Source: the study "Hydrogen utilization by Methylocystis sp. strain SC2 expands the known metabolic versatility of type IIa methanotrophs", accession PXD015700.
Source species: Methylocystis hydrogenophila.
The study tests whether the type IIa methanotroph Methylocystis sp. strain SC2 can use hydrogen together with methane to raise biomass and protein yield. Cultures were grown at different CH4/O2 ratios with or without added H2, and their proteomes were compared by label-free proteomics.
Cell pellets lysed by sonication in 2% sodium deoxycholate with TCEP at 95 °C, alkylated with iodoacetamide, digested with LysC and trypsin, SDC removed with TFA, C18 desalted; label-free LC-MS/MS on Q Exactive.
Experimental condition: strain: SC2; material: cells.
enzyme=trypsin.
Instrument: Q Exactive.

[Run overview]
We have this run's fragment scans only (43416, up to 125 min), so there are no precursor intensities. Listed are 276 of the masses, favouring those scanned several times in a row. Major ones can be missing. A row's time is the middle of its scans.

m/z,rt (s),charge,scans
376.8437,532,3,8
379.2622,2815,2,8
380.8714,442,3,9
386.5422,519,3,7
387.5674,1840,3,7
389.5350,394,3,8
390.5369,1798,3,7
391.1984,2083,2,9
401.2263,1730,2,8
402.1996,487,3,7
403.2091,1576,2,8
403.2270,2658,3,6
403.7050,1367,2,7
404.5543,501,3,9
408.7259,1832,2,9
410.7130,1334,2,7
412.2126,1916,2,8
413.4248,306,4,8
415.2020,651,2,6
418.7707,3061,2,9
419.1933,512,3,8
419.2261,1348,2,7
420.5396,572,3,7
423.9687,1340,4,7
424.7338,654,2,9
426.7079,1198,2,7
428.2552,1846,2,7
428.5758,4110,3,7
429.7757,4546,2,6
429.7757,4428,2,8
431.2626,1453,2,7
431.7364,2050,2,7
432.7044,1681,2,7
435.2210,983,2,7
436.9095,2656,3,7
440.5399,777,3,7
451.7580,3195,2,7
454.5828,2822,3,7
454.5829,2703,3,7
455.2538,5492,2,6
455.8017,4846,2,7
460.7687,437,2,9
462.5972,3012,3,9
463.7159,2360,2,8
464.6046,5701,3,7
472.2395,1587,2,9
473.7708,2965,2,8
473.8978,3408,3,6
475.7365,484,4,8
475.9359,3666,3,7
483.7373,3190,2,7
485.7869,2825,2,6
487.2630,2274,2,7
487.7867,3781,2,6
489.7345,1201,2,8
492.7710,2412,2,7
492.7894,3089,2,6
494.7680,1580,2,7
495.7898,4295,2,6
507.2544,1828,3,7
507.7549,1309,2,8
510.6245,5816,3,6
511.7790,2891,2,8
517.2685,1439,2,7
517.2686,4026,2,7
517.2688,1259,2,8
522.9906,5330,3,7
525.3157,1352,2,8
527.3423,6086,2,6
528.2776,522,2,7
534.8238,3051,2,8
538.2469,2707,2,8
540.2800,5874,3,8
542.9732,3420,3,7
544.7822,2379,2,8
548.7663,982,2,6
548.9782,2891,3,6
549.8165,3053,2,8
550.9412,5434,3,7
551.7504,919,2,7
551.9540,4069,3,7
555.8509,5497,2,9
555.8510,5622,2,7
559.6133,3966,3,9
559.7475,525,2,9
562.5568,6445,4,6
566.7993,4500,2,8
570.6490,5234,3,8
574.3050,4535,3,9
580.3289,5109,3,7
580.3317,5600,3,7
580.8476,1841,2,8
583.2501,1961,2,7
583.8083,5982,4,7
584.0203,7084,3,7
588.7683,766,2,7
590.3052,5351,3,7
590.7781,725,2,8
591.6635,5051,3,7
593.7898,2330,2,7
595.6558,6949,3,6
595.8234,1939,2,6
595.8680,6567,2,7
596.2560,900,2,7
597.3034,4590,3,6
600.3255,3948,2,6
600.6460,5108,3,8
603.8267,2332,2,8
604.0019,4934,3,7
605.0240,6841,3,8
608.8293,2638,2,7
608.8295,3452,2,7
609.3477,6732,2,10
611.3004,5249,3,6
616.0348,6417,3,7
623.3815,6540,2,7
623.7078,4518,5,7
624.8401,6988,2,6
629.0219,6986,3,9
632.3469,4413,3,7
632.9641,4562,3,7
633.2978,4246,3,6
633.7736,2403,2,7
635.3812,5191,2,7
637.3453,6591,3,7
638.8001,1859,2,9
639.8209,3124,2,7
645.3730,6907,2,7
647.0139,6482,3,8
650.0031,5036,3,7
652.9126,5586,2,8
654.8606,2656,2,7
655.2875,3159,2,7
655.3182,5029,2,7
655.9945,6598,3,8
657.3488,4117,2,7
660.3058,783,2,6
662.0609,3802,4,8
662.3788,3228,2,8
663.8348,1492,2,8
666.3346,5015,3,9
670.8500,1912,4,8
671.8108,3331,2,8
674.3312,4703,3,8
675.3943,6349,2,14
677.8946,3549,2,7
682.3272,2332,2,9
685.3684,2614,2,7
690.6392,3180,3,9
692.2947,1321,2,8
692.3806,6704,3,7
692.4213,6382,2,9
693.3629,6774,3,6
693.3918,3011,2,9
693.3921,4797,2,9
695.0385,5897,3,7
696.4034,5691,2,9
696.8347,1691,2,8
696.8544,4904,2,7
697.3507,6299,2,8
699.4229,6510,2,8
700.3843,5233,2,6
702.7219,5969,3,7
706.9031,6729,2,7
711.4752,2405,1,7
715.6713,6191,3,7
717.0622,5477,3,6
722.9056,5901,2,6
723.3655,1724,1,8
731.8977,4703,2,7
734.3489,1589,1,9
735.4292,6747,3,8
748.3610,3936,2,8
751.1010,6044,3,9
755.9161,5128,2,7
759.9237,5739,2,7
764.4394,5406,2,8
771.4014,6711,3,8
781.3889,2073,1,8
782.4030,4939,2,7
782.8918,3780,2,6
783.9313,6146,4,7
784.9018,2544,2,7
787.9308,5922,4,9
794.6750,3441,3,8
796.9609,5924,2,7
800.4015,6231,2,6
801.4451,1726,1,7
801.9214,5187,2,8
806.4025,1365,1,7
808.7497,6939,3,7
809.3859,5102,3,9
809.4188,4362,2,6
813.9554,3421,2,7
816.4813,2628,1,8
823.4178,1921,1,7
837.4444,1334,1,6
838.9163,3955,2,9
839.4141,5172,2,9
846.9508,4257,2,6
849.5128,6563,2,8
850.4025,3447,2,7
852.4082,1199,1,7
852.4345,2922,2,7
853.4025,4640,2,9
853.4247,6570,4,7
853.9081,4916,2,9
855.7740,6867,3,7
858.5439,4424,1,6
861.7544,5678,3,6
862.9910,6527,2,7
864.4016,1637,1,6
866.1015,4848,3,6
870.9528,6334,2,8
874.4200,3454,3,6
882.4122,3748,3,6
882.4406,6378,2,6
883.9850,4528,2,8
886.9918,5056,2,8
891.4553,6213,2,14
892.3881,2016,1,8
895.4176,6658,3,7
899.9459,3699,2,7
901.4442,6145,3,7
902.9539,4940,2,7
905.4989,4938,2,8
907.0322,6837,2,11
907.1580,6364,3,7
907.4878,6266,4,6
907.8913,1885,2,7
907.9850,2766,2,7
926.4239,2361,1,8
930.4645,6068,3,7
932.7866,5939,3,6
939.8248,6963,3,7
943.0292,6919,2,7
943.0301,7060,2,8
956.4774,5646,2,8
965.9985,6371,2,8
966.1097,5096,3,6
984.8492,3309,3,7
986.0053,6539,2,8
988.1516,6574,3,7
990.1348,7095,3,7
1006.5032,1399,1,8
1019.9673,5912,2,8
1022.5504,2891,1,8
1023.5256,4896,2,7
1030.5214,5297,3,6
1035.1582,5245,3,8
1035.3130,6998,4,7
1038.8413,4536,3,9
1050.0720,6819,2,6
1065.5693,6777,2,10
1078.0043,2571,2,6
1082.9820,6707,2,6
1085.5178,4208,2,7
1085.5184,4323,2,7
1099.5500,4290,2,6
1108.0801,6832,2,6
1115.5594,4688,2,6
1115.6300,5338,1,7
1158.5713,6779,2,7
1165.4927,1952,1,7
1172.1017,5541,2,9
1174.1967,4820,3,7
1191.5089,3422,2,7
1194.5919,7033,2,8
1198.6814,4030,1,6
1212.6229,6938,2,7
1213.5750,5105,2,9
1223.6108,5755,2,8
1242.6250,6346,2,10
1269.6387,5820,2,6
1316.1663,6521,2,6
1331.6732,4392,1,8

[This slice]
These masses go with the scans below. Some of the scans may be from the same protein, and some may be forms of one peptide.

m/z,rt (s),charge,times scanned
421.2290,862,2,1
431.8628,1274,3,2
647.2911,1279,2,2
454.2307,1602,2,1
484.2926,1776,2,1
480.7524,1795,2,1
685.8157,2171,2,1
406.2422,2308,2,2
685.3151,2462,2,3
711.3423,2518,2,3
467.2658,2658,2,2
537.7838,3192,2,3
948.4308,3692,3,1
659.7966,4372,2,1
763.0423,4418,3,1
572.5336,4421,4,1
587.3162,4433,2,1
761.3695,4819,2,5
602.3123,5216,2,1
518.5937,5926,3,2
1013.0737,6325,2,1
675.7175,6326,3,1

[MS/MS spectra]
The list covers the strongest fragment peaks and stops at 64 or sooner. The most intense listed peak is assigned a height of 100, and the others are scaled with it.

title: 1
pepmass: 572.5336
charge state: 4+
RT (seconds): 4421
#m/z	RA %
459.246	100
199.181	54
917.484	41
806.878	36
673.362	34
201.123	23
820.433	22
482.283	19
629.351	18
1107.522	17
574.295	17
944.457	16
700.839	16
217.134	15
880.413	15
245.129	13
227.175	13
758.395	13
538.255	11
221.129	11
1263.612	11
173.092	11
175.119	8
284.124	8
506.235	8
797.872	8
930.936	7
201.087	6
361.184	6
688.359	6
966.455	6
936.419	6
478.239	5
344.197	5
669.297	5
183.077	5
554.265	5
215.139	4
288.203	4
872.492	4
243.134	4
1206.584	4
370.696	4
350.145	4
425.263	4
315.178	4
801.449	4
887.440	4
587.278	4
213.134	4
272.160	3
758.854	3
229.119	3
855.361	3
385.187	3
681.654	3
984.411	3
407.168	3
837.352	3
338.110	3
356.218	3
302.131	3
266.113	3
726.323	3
Assignment: LIEATFPDHGVYGEEFGHLR - 99%
What each peak is: a2 = 199.18; y14++ = 806.88; y4 = 482.28; y5 = 629.35; y9 = 1107.52; y8 = 944.46; b13++ = 700.84; int FP-CO = 217.13; y15++ = 880.41; int FP = 245.13; b2 = 227.18; y6 = 758.40; y14+++ = 538.26; y11 = 1263.61; int AT = 173.09; y1 = 175.12; int PDHGV = 506.24; y14-H2O++ = 797.87; y16++ = 930.94; int EA = 201.09; y17++ = 966.46; int PDHGVY = 669.30; int EA-H2O = 183.08; y9++ = 554.27; int IE-CO = 215.14; y2 = 288.20; int IE = 243.13; y10 = 1206.58; y6-H2O++ = 370.70; int PDH = 350.15; y3 = 425.26; y5++ = 315.18; y15+++ = 587.28; y3++ = 213.13; int PDHG = 407.17; b3 = 356.22

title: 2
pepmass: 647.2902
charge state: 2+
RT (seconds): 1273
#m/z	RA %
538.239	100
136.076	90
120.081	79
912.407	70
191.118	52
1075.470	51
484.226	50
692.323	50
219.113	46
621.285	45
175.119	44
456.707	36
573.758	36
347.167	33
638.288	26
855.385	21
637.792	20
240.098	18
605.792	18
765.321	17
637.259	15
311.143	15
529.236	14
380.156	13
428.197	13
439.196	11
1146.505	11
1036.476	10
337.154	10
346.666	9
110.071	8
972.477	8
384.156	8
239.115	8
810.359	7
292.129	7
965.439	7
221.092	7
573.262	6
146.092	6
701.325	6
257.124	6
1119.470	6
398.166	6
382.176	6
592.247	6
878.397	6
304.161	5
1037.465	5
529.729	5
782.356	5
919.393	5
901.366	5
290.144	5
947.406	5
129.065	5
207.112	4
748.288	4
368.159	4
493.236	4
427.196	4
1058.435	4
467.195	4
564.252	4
Assignment: FAYGYAHHGDR - 99%
What each peak is: y9++ = 538.24; imm Y = 136.08; imm F = 120.08; y8 = 912.41; a2 = 191.12; y9 = 1075.47; y4 = 484.23; y6 = 692.32; b2 = 219.11; y5 = 621.29; y1 = 175.12; y8++ = 456.71; y10++ = 573.76; y3 = 347.17; precursor-H2O++ = 638.29; y7 = 855.39; y5++ = 311.14; y9-H2O++ = 529.24; y7++ = 428.20; b4 = 439.20; y10 = 1146.51; y6++ = 346.67; imm H = 110.07; int YGY = 384.16; b7 = 810.36; int AYG = 292.13; int YG = 221.09; b10 = 1119.47; b3 = 382.18; y9-NH3++ = 529.73; y2 = 290.14; y9-NH3 = 1058.44; y4-NH3 = 467.20
Probably mixed in: QQASIQGM[Oxidation]EER (2+, m/z 646.80): b2 = 257.12; y2 = 304.16; y5 = 637.26; y6 = 765.32; y7 = 878.40; y8 = 965.44; y9 = 1036.48

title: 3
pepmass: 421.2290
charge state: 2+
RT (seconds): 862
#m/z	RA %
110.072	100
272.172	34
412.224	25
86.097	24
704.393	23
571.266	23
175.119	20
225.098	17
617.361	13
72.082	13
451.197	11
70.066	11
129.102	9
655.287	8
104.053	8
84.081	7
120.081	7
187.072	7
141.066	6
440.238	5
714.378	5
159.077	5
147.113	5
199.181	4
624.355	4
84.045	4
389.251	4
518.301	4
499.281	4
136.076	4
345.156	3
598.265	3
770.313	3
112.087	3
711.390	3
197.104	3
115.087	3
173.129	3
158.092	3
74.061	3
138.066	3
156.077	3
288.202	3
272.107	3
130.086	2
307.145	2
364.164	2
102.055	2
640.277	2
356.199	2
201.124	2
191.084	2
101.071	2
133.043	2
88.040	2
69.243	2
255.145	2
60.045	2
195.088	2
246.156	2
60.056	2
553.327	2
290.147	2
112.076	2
Assignment: HSVETLR - 99%
What each peak is: imm H = 110.07; precursor-H2O++ = 412.22; imm L/I = 86.10; y6 = 704.39; y1 = 175.12; b2 = 225.10; y5 = 617.36; imm V = 72.08; imm E-H2O = 84.05; y3 = 389.25; imm R-NH3 = 112.09; a2 = 197.10; y1-NH3 = 158.09; imm T = 74.06; y2 = 288.20; imm E = 102.06; imm S = 60.05

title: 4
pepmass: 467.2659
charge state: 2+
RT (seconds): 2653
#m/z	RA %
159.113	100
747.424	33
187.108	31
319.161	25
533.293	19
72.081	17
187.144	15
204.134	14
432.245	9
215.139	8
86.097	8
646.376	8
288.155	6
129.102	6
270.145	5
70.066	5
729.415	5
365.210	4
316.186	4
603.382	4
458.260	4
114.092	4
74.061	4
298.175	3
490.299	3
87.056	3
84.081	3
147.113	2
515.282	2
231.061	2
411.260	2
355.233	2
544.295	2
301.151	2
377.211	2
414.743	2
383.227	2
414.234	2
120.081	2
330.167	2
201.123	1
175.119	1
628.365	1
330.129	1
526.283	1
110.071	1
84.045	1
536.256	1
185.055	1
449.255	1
Assignment: SVTLTIDGK - 99%
What each peak is: a2 = 159.11; y7 = 747.42; b2 = 187.11; y3 = 319.16; y5 = 533.29; imm V = 72.08; int TL-CO = 187.14; y2 = 204.13; y4 = 432.25; int TL = 215.14; imm L/I = 86.10; y6 = 646.38; b3 = 288.16; y1-H2O = 129.10; b3-H2O = 270.15; y7-H2O = 729.42; y7-H2O++ = 365.21; int TLT = 316.19; precursor-H2O++ = 458.26; imm T = 74.06; int TLT-H2O = 298.18; imm K-NH3 = 84.08; y1 = 147.11; y5-H2O = 515.28; y3-H2O = 301.15; y8-H2O++ = 414.74; b4-H2O = 383.23; y4-H2O = 414.23; int TID = 330.17; int VT = 201.12; y6-H2O = 628.37
Probably mixed in: DDVLLTTR (2+, m/z 466.76): y1 = 175.12; b2 = 231.06; b3 = 330.13; y3 = 377.21; y4 = 490.30; y5 = 603.38

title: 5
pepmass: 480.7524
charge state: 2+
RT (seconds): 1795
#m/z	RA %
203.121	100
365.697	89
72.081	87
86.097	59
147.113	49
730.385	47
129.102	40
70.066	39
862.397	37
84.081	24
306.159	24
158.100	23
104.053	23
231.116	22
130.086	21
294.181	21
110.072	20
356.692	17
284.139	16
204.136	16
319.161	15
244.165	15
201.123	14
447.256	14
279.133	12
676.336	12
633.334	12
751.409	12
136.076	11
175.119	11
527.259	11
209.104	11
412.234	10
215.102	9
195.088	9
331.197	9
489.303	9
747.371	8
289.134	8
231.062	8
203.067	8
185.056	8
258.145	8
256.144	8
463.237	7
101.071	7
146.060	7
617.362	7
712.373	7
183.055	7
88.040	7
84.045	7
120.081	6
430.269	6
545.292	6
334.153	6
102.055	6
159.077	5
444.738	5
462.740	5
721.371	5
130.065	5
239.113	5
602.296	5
Assignment: MVPWKDGK - 99%
What each peak is: a2 = 203.12; y6++ = 365.70; imm V = 72.08; y1 = 147.11; y6 = 730.39; y1-H2O = 129.10; imm P = 70.07; imm K-NH3 = 84.08; imm M = 104.05; b2 = 231.12; y1-NH3 = 130.09; y6-H2O++ = 356.69; int PW = 284.14; y2 = 204.14; y3 = 319.16; y4 = 447.26; y5 = 633.33; int PWKD = 527.26; int PWK = 412.23; int PW-CO = 256.14; y6-H2O = 712.37; imm D = 88.04

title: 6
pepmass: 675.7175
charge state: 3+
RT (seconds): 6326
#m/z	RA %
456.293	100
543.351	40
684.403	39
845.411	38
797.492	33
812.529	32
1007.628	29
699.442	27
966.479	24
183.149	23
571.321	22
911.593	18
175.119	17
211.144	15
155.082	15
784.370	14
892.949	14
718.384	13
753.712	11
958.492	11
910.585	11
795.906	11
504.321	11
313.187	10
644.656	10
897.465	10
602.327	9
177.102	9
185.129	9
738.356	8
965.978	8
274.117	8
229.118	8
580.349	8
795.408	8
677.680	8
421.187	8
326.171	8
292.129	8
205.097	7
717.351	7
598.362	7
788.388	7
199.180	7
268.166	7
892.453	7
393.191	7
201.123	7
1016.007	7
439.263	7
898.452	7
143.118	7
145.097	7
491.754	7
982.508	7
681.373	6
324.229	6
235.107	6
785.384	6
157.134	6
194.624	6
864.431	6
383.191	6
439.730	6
Assignment: LAQATLMTTSPLLIDPALR - 99%
What each peak is: y4 = 456.29; y6 = 684.40; y7 = 797.49; y9 = 1007.63; y5 = 571.32; y1 = 175.12; y8 = 910.59; y9++ = 504.32; b3 = 313.19; b2 = 185.13; b6-H2O = 580.35; int IDP = 326.17; b6 = 598.36; y4-NH3 = 439.26; int PLL = 324.23; a2 = 157.13

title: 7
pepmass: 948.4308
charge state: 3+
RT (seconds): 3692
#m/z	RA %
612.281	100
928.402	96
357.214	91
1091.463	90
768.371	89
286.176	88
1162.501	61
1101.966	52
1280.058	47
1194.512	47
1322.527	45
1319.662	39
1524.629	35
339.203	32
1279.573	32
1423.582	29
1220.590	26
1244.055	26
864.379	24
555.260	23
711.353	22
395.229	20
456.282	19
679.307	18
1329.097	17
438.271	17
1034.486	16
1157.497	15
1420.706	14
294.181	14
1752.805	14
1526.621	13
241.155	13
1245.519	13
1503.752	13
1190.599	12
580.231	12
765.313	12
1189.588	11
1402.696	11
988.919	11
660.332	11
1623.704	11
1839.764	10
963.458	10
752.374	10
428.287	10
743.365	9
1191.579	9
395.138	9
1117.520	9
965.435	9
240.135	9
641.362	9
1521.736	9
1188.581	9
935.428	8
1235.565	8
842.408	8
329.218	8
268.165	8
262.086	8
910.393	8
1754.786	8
Assignment: SVVAVGQPEHSEVTTC[Carbamidomethyl]AYC[Carbamidomethyl]GVGC[Carbamidomethyl]TFK - 99%
What each peak is: y5 = 612.28; y8 = 928.40; b4 = 357.21; y9 = 1091.46; y7 = 768.37; b3 = 286.18; y10 = 1162.50; y19++ = 1101.97; y21++ = 1194.51; y11 = 1322.53; b13 = 1319.66; y13 = 1524.63; b4-H2O = 339.20; y12 = 1423.58; b12 = 1220.59; y4 = 555.26; y6 = 711.35; y3 = 395.23; b5 = 456.28; int PEHSEV = 679.31; y24++ = 1329.10; b5-H2O = 438.27; b14 = 1420.71; y2 = 294.18; b15-H2O = 1503.75; b14-H2O = 1402.70; y17++ = 988.92; b13++ = 660.33; y14 = 1623.70; y16 = 1839.76; b15-H2O++ = 752.37; a5 = 428.29; int C[Carbamidomethyl]AY = 395.14; b7 = 641.36; a4 = 329.22; b3-H2O = 268.17; int TC[Carbamidomethyl] = 262.09; y8-H2O = 910.39

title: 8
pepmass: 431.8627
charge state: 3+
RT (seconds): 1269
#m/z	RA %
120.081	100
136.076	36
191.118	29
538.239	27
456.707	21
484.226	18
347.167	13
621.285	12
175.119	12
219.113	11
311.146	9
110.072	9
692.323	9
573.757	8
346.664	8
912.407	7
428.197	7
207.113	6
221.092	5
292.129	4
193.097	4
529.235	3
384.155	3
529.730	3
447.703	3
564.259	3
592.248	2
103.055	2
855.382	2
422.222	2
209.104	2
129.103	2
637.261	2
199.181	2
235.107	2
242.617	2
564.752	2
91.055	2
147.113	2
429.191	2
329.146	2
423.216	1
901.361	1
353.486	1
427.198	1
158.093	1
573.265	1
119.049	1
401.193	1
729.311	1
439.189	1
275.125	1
Same neutral mass as scan 2, at another charge and at about the same time. Recurring here: scan 2's y6, y6++, y7, y7++, y8, y8++, y9++ and y10++.
Assignment: FAYGYAHHGDR - 99%
What each peak is: imm F = 120.08; imm Y = 136.08; a2 = 191.12; y9++ = 538.24; y8++ = 456.71; y4 = 484.23; y3 = 347.17; y5 = 621.29; y1 = 175.12; b2 = 219.11; y5++ = 311.15; imm H = 110.07; y6 = 692.32; y10++ = 573.76; y6++ = 346.66; y8 = 912.41; y7++ = 428.20; int AY-CO = 207.11; int YG = 221.09; int AYG = 292.13; int YG-CO = 193.10; y9-H2O++ = 529.24; int YGY = 384.16; y9-NH3++ = 529.73; y8-H2O++ = 447.70; y7 = 855.38; int AH = 209.10; int AY = 235.11; y4++ = 242.62; y10-H2O++ = 564.75; int GYAH = 429.19; y1-NH3 = 158.09; int HH = 275.13

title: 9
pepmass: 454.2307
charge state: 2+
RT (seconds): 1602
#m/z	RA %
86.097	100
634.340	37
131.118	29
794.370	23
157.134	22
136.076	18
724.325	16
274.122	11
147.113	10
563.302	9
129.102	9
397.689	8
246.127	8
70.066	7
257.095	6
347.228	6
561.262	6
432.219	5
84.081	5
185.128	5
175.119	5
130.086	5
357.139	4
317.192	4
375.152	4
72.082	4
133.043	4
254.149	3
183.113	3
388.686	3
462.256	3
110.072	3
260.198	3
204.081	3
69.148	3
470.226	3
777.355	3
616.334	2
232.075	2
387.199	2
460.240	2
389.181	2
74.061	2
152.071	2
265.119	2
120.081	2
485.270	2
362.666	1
Assignment: LC[Carbamidomethyl]ATDSIK - 99%
What each peak is: imm L/I = 86.10; y6 = 634.34; y7 = 794.37; b2 = 274.12; y1 = 147.11; y5 = 563.30; y1-H2O = 129.10; y7++ = 397.69; a2 = 246.13; y3 = 347.23; imm K-NH3 = 84.08; y1-NH3 = 130.09; int ATDS = 375.15; imm C(cam) = 133.04; y7-H2O++ = 388.69; y4 = 462.26; y2 = 260.20; int C[Carbamidomethyl]A-CO = 204.08; y6-H2O = 616.33; int C[Carbamidomethyl]A = 232.08; imm T = 74.06
Probably mixed in: ALYEDAAR (2+, m/z 454.73): y1 = 175.12; b2 = 185.13; y3 = 317.19; y4 = 432.22; y5 = 561.26; y6 = 724.33

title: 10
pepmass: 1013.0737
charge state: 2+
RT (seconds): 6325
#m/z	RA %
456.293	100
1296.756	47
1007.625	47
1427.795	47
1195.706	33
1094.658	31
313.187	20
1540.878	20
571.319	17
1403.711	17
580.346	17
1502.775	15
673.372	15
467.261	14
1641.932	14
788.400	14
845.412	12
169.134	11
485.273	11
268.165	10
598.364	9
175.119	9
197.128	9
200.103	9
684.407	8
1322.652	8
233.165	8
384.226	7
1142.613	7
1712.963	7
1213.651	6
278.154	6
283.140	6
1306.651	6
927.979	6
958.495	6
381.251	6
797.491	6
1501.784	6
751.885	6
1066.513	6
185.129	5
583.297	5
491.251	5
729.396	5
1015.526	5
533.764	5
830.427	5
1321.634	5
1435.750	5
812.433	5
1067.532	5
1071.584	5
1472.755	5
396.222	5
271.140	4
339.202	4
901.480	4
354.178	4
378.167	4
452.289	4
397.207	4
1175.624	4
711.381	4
The same neutral mass as scan 6, at another charge and at about the same time. Recurring here: that scan's b2, b3, y1, y4, y5, y6, y7 and y9.
Assignment: LAQATLMTTSPLLIDPALR - 99%
What each peak is: y4 = 456.29; y12 = 1296.76; y9 = 1007.63; y13 = 1427.80; y11 = 1195.71; y10 = 1094.66; b3 = 313.19; y14 = 1540.88; y5 = 571.32; b6-H2O = 580.35; b5-H2O = 467.26; y15 = 1641.93; b5 = 485.27; y1 = 175.12; int AQ = 200.10; y6 = 684.41; b4 = 384.23; y16 = 1712.96; y7 = 797.49; b2 = 185.13; b7 = 729.40; b8-H2O = 812.43; int AQA = 271.14; int IDPA = 397.21; b7-H2O = 711.38

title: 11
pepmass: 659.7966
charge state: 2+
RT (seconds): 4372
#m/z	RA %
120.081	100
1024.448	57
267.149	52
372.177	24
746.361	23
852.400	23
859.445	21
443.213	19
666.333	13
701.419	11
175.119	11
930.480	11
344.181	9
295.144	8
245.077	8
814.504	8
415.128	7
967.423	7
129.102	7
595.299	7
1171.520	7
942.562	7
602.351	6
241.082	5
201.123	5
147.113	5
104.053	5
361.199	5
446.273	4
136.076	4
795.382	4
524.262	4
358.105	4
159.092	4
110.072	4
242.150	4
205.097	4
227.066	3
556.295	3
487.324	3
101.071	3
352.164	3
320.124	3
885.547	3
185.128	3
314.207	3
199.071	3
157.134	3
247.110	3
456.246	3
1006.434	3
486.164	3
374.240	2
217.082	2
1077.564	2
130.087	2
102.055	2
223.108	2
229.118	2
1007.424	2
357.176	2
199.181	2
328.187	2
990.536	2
Assignment: FFGDGEAAYWR - 99%
What each peak is: imm F = 120.08; y9 = 1024.45; a2 = 267.15; y7 = 852.40; y5 = 666.33; y1 = 175.12; b2 = 295.14; y8 = 967.42; y4 = 595.30; y10 = 1171.52; y2 = 361.20; imm Y = 136.08; y6 = 795.38; y3 = 524.26; imm W = 159.09; int FG = 205.10; b3 = 352.16; int FGD = 320.12; y9-H2O = 1006.43; imm E = 102.06; y9-NH3 = 1007.42

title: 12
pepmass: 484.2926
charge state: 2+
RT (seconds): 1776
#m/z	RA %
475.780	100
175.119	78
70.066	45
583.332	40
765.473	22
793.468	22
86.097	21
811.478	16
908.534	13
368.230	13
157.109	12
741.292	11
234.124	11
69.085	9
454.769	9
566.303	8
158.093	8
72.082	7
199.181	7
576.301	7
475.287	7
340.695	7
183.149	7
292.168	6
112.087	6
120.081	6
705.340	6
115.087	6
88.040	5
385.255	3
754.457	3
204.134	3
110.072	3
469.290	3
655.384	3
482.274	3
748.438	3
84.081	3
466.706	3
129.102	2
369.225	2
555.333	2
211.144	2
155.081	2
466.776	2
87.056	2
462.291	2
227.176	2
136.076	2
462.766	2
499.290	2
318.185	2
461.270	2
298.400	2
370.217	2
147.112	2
Assignment: RGVGVNPLR - 99%
What each peak is: precursor-NH3++ = 475.78; y1 = 175.12; imm P = 70.07; b6 = 583.33; a8 = 765.47; b8 = 793.47; imm L/I = 86.10; y8 = 811.48; y3-NH3 = 368.23; y1-H2O = 157.11; b6-NH3 = 566.30; y1-NH3 = 158.09; imm V = 72.08; precursor-H2O++ = 475.29; b7++ = 340.70; int PL-CO = 183.15; b6++ = 292.17; imm R-NH3 = 112.09; y3 = 385.26; y7 = 754.46; b5 = 469.29; y6 = 655.38; y4-NH3 = 482.27; a6 = 555.33; int PL = 211.14; imm N = 87.06; b4 = 370.22

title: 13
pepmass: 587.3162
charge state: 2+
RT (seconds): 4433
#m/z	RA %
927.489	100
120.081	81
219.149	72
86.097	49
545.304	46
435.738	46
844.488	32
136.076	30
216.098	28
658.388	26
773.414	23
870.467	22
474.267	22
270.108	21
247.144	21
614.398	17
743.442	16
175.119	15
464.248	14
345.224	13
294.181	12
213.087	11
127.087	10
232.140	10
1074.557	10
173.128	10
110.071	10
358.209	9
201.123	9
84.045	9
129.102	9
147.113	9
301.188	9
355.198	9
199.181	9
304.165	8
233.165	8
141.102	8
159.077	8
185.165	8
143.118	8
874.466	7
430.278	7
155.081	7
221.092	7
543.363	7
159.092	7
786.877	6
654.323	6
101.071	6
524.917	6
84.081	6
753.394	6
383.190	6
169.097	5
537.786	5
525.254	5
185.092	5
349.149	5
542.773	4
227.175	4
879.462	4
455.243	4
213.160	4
Assignment: VFGPDLAEIGR - 99%
What each peak is: y9 = 927.49; imm F = 120.08; a2 = 219.15; imm L/I = 86.10; y5 = 545.30; y8++ = 435.74; y6 = 658.39; y7 = 773.41; y8 = 870.47; y4 = 474.27; int GPD = 270.11; b2 = 247.14; y1 = 175.12; y9++ = 464.25; y3 = 345.22; int PD = 213.09; int GP-CO = 127.09; y2 = 232.14; y10 = 1074.56; imm E-H2O = 84.05; b3 = 304.17; int GP = 155.08; int GPDL = 383.19; y10++ = 537.79; int PD-CO = 185.09; y9-H2O++ = 455.24
Probably mixed in: TGGLTEALALAR (2+, m/z 586.83): b2 = 159.08; b3 = 216.10; y4 = 430.28; y5 = 543.36; y6 = 614.40; y7 = 743.44; y8 = 844.49

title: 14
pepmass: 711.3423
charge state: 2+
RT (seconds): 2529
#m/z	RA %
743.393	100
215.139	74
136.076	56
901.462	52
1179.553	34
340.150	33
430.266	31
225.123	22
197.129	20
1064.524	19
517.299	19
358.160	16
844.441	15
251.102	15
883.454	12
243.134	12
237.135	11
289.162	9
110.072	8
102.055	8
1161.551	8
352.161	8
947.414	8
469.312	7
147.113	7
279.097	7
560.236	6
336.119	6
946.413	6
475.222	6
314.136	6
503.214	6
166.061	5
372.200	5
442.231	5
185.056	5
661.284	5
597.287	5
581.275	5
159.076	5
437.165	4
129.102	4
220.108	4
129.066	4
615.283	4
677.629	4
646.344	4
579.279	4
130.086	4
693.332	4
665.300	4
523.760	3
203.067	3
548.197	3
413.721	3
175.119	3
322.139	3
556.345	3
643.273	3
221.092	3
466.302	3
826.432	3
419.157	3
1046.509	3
Assignment: EIDYGTPESPSVK - 99%
What each peak is: y7 = 743.39; a2 = 215.14; imm Y = 136.08; y9 = 901.46; y11 = 1179.55; b3-H2O = 340.15; y4 = 430.27; b2-H2O = 225.12; y10 = 1064.52; y5 = 517.30; b3 = 358.16; y8 = 844.44; int DY-CO = 251.10; y9-H2O = 883.45; b2 = 243.13; a1 = 102.06; y11-H2O = 1161.55; y1 = 147.11; int DY = 279.10; b5-H2O = 560.24; int DYG = 336.12; int PES = 314.14; b4-H2O = 503.21; y7++ = 372.20; y9-H2O++ = 442.23; b6-H2O = 661.28; int PESPSV = 597.29; y11-H2O++ = 581.28; int GT = 159.08; int DYGT = 437.17; y1-H2O = 129.10; y6 = 646.34; y1-NH3 = 130.09; y10-H2O++ = 523.76; y8-H2O++ = 413.72; int YGT = 322.14; int YG = 221.09; y8-H2O = 826.43; y10-H2O = 1046.51

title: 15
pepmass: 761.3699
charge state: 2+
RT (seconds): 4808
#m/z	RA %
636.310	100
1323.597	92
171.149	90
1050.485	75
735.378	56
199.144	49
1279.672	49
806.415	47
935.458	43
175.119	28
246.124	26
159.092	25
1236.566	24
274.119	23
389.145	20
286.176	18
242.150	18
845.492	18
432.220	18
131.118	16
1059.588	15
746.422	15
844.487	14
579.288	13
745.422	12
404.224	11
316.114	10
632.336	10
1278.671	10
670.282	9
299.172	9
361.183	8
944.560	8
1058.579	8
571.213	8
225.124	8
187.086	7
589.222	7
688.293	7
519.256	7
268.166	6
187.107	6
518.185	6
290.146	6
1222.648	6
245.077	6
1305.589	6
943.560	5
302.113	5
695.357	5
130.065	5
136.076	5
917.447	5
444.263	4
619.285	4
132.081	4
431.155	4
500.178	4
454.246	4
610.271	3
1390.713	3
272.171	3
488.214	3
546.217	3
Assignment: VVSWDEAVGFAADR - 99%
What each peak is: y6 = 636.31; y12 = 1323.60; a2 = 171.15; y10 = 1050.49; y7 = 735.38; b2 = 199.14; y8 = 806.42; y9 = 935.46; y1 = 175.12; int SW-CO = 246.12; imm W = 159.09; y11 = 1236.57; int SW = 274.12; int SWD = 389.15; b3 = 286.18; y4 = 432.22; y5 = 579.29; int DEA = 316.11; y3 = 361.18; b3-H2O = 268.17; int VS = 187.11; int SWDE = 518.19; y2 = 290.15; int DE = 245.08; y12-H2O = 1305.59; int WD = 302.11; y9-H2O = 917.45; y6-NH3 = 619.29; int WDE = 431.16; b4-H2O = 454.25; y11-NH3++ = 610.27; int VSWD = 488.21

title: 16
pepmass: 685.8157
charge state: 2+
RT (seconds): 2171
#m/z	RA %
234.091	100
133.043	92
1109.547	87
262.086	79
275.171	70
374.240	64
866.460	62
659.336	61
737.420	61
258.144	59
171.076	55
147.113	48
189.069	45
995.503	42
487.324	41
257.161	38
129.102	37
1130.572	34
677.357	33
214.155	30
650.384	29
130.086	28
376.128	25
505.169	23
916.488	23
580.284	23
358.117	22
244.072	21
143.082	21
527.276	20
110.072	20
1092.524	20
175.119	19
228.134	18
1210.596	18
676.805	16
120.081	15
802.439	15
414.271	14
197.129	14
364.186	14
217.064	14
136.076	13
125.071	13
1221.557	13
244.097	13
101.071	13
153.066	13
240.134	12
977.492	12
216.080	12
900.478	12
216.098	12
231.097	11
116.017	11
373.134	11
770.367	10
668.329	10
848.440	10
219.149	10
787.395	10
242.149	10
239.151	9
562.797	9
Assignment: C[Carbamidomethyl]TNEESYLVQK - 99%
What each peak is: a2 = 234.09; a1 = 133.04; y9 = 1109.55; b2 = 262.09; y2 = 275.17; y3 = 374.24; y7 = 866.46; y6 = 737.42; y2-NH3 = 258.14; y1 = 147.11; y8 = 995.50; y4 = 487.32; y2-H2O = 257.16; y1-H2O = 129.10; y5 = 650.38; y1-NH3 = 130.09; b3 = 376.13; b4 = 505.17; b3-H2O = 358.12; b2-H2O = 244.07; y9-NH3 = 1092.52; int VQ = 228.13; y10 = 1210.60; precursor-H2O++ = 676.81; int SYL = 364.19; imm Y = 136.08; imm Q = 101.07; y8-H2O = 977.49; int TN = 216.10; int NEE = 373.13
Probably mixed in: QITELQPSEGAAK (2+, m/z 686.36): b2 = 242.15; y7 = 659.34; y8 = 787.40; y9 = 900.48; y11 = 1130.57

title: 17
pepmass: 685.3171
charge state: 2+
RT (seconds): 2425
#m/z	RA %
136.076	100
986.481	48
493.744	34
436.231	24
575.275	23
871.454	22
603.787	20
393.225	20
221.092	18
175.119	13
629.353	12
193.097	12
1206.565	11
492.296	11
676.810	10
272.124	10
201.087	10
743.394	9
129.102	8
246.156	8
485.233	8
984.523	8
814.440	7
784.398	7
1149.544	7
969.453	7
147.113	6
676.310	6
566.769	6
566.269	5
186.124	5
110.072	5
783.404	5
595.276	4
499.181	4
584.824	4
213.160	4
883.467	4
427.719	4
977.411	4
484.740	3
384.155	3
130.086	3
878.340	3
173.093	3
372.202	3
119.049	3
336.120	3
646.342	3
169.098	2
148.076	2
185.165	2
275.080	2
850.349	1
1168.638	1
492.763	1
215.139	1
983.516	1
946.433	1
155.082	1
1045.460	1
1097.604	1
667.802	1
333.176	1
Assignment: YGYDGANHVFAR - 99%
What each peak is: imm Y = 136.08; y9 = 986.48; y9++ = 493.74; y8++ = 436.23; y10++ = 575.28; y8 = 871.45; y11++ = 603.79; y3 = 393.23; b2 = 221.09; y1 = 175.12; y5 = 629.35; a2 = 193.10; y11 = 1206.57; y4 = 492.30; precursor-NH3++ = 676.81; y6 = 743.39; y2 = 246.16; y9-NH3++ = 485.23; y7 = 814.44; y10 = 1149.54; y9-NH3 = 969.45; precursor-H2O++ = 676.31; y10-H2O++ M+1 = 566.77; y10-H2O++ = 566.27; imm H = 110.07; y11-NH3++ = 595.28; b4 = 499.18; y8-NH3++ = 427.72; b9 = 977.41; y9-H2O++ = 484.74; b3 = 384.16; b8 = 878.34; y6++ = 372.20; int GYD = 336.12; a8 = 850.35

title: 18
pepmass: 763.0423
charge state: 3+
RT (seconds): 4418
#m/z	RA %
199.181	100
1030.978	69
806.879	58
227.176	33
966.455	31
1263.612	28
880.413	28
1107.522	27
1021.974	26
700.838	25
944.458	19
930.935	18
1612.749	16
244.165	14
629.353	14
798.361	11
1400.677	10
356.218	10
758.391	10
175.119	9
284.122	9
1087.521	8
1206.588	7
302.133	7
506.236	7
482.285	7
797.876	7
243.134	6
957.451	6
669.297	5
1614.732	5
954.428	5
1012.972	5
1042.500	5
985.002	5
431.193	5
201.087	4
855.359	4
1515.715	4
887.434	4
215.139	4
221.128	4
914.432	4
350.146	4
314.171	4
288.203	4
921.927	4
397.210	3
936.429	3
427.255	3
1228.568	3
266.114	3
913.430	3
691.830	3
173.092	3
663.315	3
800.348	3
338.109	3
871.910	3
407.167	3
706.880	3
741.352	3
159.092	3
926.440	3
The same neutral mass as scan 1, at another charge and at about the same time. Shared peaks include that scan's y8, y9, y10, y11, y14++, y15++, y16++ and y17++.
Assignment: LIEATFPDHGVYGEEFGHLR - 99%
What each peak is: a2 = 199.18; y18++ = 1030.98; y14++ = 806.88; b2 = 227.18; y17++ = 966.46; y11 = 1263.61; y15++ = 880.41; y9 = 1107.52; y18-H2O++ = 1021.97; y8 = 944.46; y16++ = 930.94; y14 = 1612.75; y5 = 629.35; y14-NH3++ = 798.36; b13 = 1400.68; b3 = 356.22; y6 = 758.39; y1 = 175.12; int EAT-H2O = 284.12; y19++ = 1087.52; y10 = 1206.59; int EAT = 302.13; int PDHGV = 506.24; y4 = 482.29; y14-H2O++ = 797.88; int IE = 243.13; y17-H2O++ = 957.45; int PDHGVY = 669.30; int EA = 201.09; int IE-CO = 215.14; int PDH = 350.15; int IEA = 314.17; y2 = 288.20; y16-H2O++ = 921.93; b4 = 427.26; int AT = 173.09; int PDHG = 407.17; y8-H2O = 926.44

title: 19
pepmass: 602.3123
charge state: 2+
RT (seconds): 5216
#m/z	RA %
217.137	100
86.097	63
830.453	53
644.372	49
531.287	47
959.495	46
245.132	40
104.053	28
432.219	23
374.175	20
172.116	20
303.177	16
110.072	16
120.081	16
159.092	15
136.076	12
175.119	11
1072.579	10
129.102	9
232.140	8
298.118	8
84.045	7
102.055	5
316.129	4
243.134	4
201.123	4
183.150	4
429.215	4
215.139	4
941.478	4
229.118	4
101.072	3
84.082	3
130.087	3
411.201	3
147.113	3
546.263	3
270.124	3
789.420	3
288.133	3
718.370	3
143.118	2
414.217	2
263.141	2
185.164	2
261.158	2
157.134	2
Assignment: unidentified

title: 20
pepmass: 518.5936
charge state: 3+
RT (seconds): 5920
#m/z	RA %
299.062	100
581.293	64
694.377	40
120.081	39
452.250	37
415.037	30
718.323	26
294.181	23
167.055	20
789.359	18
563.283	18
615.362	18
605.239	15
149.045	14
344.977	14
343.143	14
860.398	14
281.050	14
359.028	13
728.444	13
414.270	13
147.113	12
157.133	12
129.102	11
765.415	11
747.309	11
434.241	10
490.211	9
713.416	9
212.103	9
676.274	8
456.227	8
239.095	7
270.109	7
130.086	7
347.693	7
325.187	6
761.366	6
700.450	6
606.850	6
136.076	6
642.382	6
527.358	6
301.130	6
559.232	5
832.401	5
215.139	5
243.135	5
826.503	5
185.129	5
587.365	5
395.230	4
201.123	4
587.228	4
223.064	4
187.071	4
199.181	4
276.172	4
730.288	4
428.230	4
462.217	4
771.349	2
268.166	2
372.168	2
Assignment: IPNMFDAAIEGTFK - 99%
What each peak is: y5 = 581.29; y6 = 694.38; imm F = 120.08; y4 = 452.25; b6 = 718.32; y2 = 294.18; b7 = 789.36; y5-H2O = 563.28; int PNMFD = 605.24; int PNM = 343.14; b8 = 860.40; y1 = 147.11; int AI-CO = 157.13; y1-H2O = 129.10; y7 = 765.42; y4-H2O = 434.24; int PNMF = 490.21; int PN = 212.10; int PNMFDA = 676.27; b4 = 456.23; y1-NH3 = 130.09; y6++ = 347.69; b3 = 325.19; a7 = 761.37; a8 = 832.40; int IE-CO = 215.14; int IE = 243.14; int AI = 185.13; y3 = 395.23; int DA = 187.07; y2-H2O = 276.17; a4 = 428.23; b7-H2O = 771.35

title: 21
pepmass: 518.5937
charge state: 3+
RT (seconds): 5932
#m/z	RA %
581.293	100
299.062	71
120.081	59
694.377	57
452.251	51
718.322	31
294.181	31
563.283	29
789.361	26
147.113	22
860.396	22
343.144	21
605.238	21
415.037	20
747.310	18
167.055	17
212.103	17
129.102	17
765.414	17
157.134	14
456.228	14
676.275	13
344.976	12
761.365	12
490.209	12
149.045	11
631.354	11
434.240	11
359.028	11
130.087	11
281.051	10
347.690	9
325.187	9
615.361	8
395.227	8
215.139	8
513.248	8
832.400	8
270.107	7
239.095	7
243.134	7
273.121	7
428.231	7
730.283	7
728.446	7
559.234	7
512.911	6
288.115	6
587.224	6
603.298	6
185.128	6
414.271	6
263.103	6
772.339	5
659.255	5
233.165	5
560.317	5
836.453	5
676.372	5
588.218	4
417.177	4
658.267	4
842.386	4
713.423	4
Same precursor as scan 20 and at about the same time. Recurring here: that scan's y1, y2, y3, y4, y5, y6, y6++ and y7.
Assignment: IPNMFDAAIEGTFK - 99%
What each peak is: y5 = 581.29; imm F = 120.08; y6 = 694.38; y4 = 452.25; b6 = 718.32; y2 = 294.18; y5-H2O = 563.28; b7 = 789.36; y1 = 147.11; b8 = 860.40; int PNM = 343.14; int PNMFD = 605.24; int PN = 212.10; y1-H2O = 129.10; y7 = 765.41; int AI-CO = 157.13; b4 = 456.23; int PNMFDA = 676.28; a7 = 761.37; int PNMF = 490.21; y4-H2O = 434.24; y1-NH3 = 130.09; y6++ = 347.69; b3 = 325.19; y3 = 395.23; int IE-CO = 215.14; a8 = 832.40; int IE = 243.13; a4 = 428.23; b5 = 603.30; int AI = 185.13; int FD = 263.10; b7-NH3 = 772.34; y8 = 836.45; y6-H2O = 676.37; b8-H2O = 842.39

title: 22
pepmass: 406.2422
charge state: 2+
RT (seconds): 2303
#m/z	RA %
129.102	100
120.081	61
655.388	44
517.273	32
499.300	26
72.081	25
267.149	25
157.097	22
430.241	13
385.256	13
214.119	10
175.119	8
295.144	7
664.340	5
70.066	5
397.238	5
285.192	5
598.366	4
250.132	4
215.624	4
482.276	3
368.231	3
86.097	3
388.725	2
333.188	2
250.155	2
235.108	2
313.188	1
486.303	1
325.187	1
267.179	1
Against scan 12, the neutral mass is about 156.10 Da lighter. The peaks in common include that scan's y1, y3 and y6. Moved by the same mass: scan 12's b4 to 214.12 (b3 here), b5 to 313.19 (b4 here), y7 to 598.37 (y5 here).
Assignment: GVGVNPLR - 99%
What each peak is: a2 = 129.10; y6 = 655.39; y4 = 499.30; imm V = 72.08; b2 = 157.10; y3 = 385.26; b3 = 214.12; y1 = 175.12; imm P = 70.07; precursor-H2O++ = 397.24; a4 = 285.19; y5 = 598.37; y4-NH3 = 482.28; y3-NH3 = 368.23; imm L/I = 86.10; y4++ = 250.16; b4 = 313.19; int NPL = 325.19

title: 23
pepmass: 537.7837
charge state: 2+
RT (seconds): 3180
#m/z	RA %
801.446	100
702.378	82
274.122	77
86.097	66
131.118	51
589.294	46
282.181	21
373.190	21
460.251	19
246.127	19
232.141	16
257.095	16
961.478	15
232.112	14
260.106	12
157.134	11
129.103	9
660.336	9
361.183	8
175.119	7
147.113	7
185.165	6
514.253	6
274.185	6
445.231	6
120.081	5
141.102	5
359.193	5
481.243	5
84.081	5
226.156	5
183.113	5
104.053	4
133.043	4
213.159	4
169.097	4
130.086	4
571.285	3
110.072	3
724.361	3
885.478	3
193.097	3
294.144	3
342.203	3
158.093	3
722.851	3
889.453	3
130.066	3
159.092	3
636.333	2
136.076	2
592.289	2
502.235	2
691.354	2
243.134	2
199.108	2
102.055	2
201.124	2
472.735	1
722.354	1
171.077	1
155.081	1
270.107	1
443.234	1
Assignment: LC[Carbamidomethyl]VIEVEGR - 99%
What each peak is: y7 = 801.45; y6 = 702.38; b2 = 274.12; imm L/I = 86.10; y5 = 589.29; b3 = 373.19; y4 = 460.25; a2 = 246.13; y2 = 232.14; y8 = 961.48; int C[Carbamidomethyl]V-CO = 232.11; int C[Carbamidomethyl]V = 260.11; y3 = 361.18; y1 = 175.12; int VI-CO = 185.17; y8++ = 481.24; imm C(cam) = 133.04; int VI = 213.16; y5-H2O = 571.29; int VIE = 342.20; y1-NH3 = 158.09; int C[Carbamidomethyl]VIE = 502.24; int IE = 243.13; imm E = 102.06

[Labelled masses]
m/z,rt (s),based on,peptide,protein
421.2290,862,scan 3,HSVETLR,Efflux RND transporter permease subunit (A0A3G8MCB0)
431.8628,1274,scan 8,FAYGYAHHGDR,Formate dehydrogenase subunit alpha (A0A3G8M0L5)
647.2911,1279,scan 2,FAYGYAHHGDR,Formate dehydrogenase subunit alpha (A0A3G8M0L5)
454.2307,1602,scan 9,LC[Carbamidomethyl]ATDSIK,Formate dehydrogenase subunit alpha (A0A3G8M0L5)
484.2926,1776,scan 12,RGVGVNPLR,Formate dehydrogenase subunit alpha (A0A3G8M0L5)
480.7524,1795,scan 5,MVPWKDGK,Formate dehydrogenase subunit alpha (A0A3G8M0L5)
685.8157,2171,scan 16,C[Carbamidomethyl]TNEESYLVQK,Formate dehydrogenase subunit alpha (A0A3G8M0L5)
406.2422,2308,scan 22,GVGVNPLR,Formate dehydrogenase subunit alpha (A0A3G8M0L5)
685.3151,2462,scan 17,YGYDGANHVFAR,Formate dehydrogenase subunit alpha (A0A3G8M0L5)
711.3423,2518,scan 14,EIDYGTPESPSVK,Formate dehydrogenase subunit alpha (A0A3G8M0L5)
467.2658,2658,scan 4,SVTLTIDGK,Formate dehydrogenase subunit alpha (A0A3G8M0L5)
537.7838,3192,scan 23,LC[Carbamidomethyl]VIEVEGR,Formate dehydrogenase subunit alpha (A0A3G8M0L5)
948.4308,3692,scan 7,SVVAVGQPEHSEVTTC[Carbamidomethyl]AYC[Carbamidomethyl]GVGC[Carbamidomethyl]TFK,Formate dehydrogenase subunit alpha (A0A3G8M0L5)
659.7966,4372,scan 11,FFGDGEAAYWR,hisN
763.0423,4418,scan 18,LIEATFPDHGVYGEEFGHLR,hisN
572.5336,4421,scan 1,LIEATFPDHGVYGEEFGHLR,hisN
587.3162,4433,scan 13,VFGPDLAEIGR,Efflux RND transporter permease subunit (A0A3G8MCB0)
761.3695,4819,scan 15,VVSWDEAVGFAADR,Formate dehydrogenase subunit alpha (A0A3G8M0L5)
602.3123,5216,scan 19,unassigned,-
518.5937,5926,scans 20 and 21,IPNMFDAAIEGTFK,Formate dehydrogenase subunit alpha (A0A3G8M0L5)
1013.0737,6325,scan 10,LAQATLMTTSPLLIDPALR,hisN
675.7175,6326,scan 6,LAQATLMTTSPLLIDPALR,hisN

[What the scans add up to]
- Scans 1, 6, 10, 11 and 18: 3 peptides of Histidinol-phosphatase (hisN, A0ABX6ELN9, Methylocystis rosea). These scans cover residues 57-76, 127-137 and 163-181 of its 270 residues.
- Scans 2, 4, 5, 7, 8, 9, 12, 14, 15, 16, 17, 20, 21, 22 and 23: 13 peptides of Formate dehydrogenase subunit alpha (EHO51_01455, A0A3G8M0L5, Methylocystis rosea). These scans cover residues 6-27, 51-58, 65-73, 141-152, 240-265, 276-283, 295-305, 321-334, 355-365, 576-584 and 633-646 of its 959 residues.
- Scans 3 and 13: 2 peptides of Efflux RND transporter permease subunit (EHO51_18580, A0A3G8MCB0, Methylocystis rosea). These scans cover residues 334-340 and 685-695 of its 1050 residues.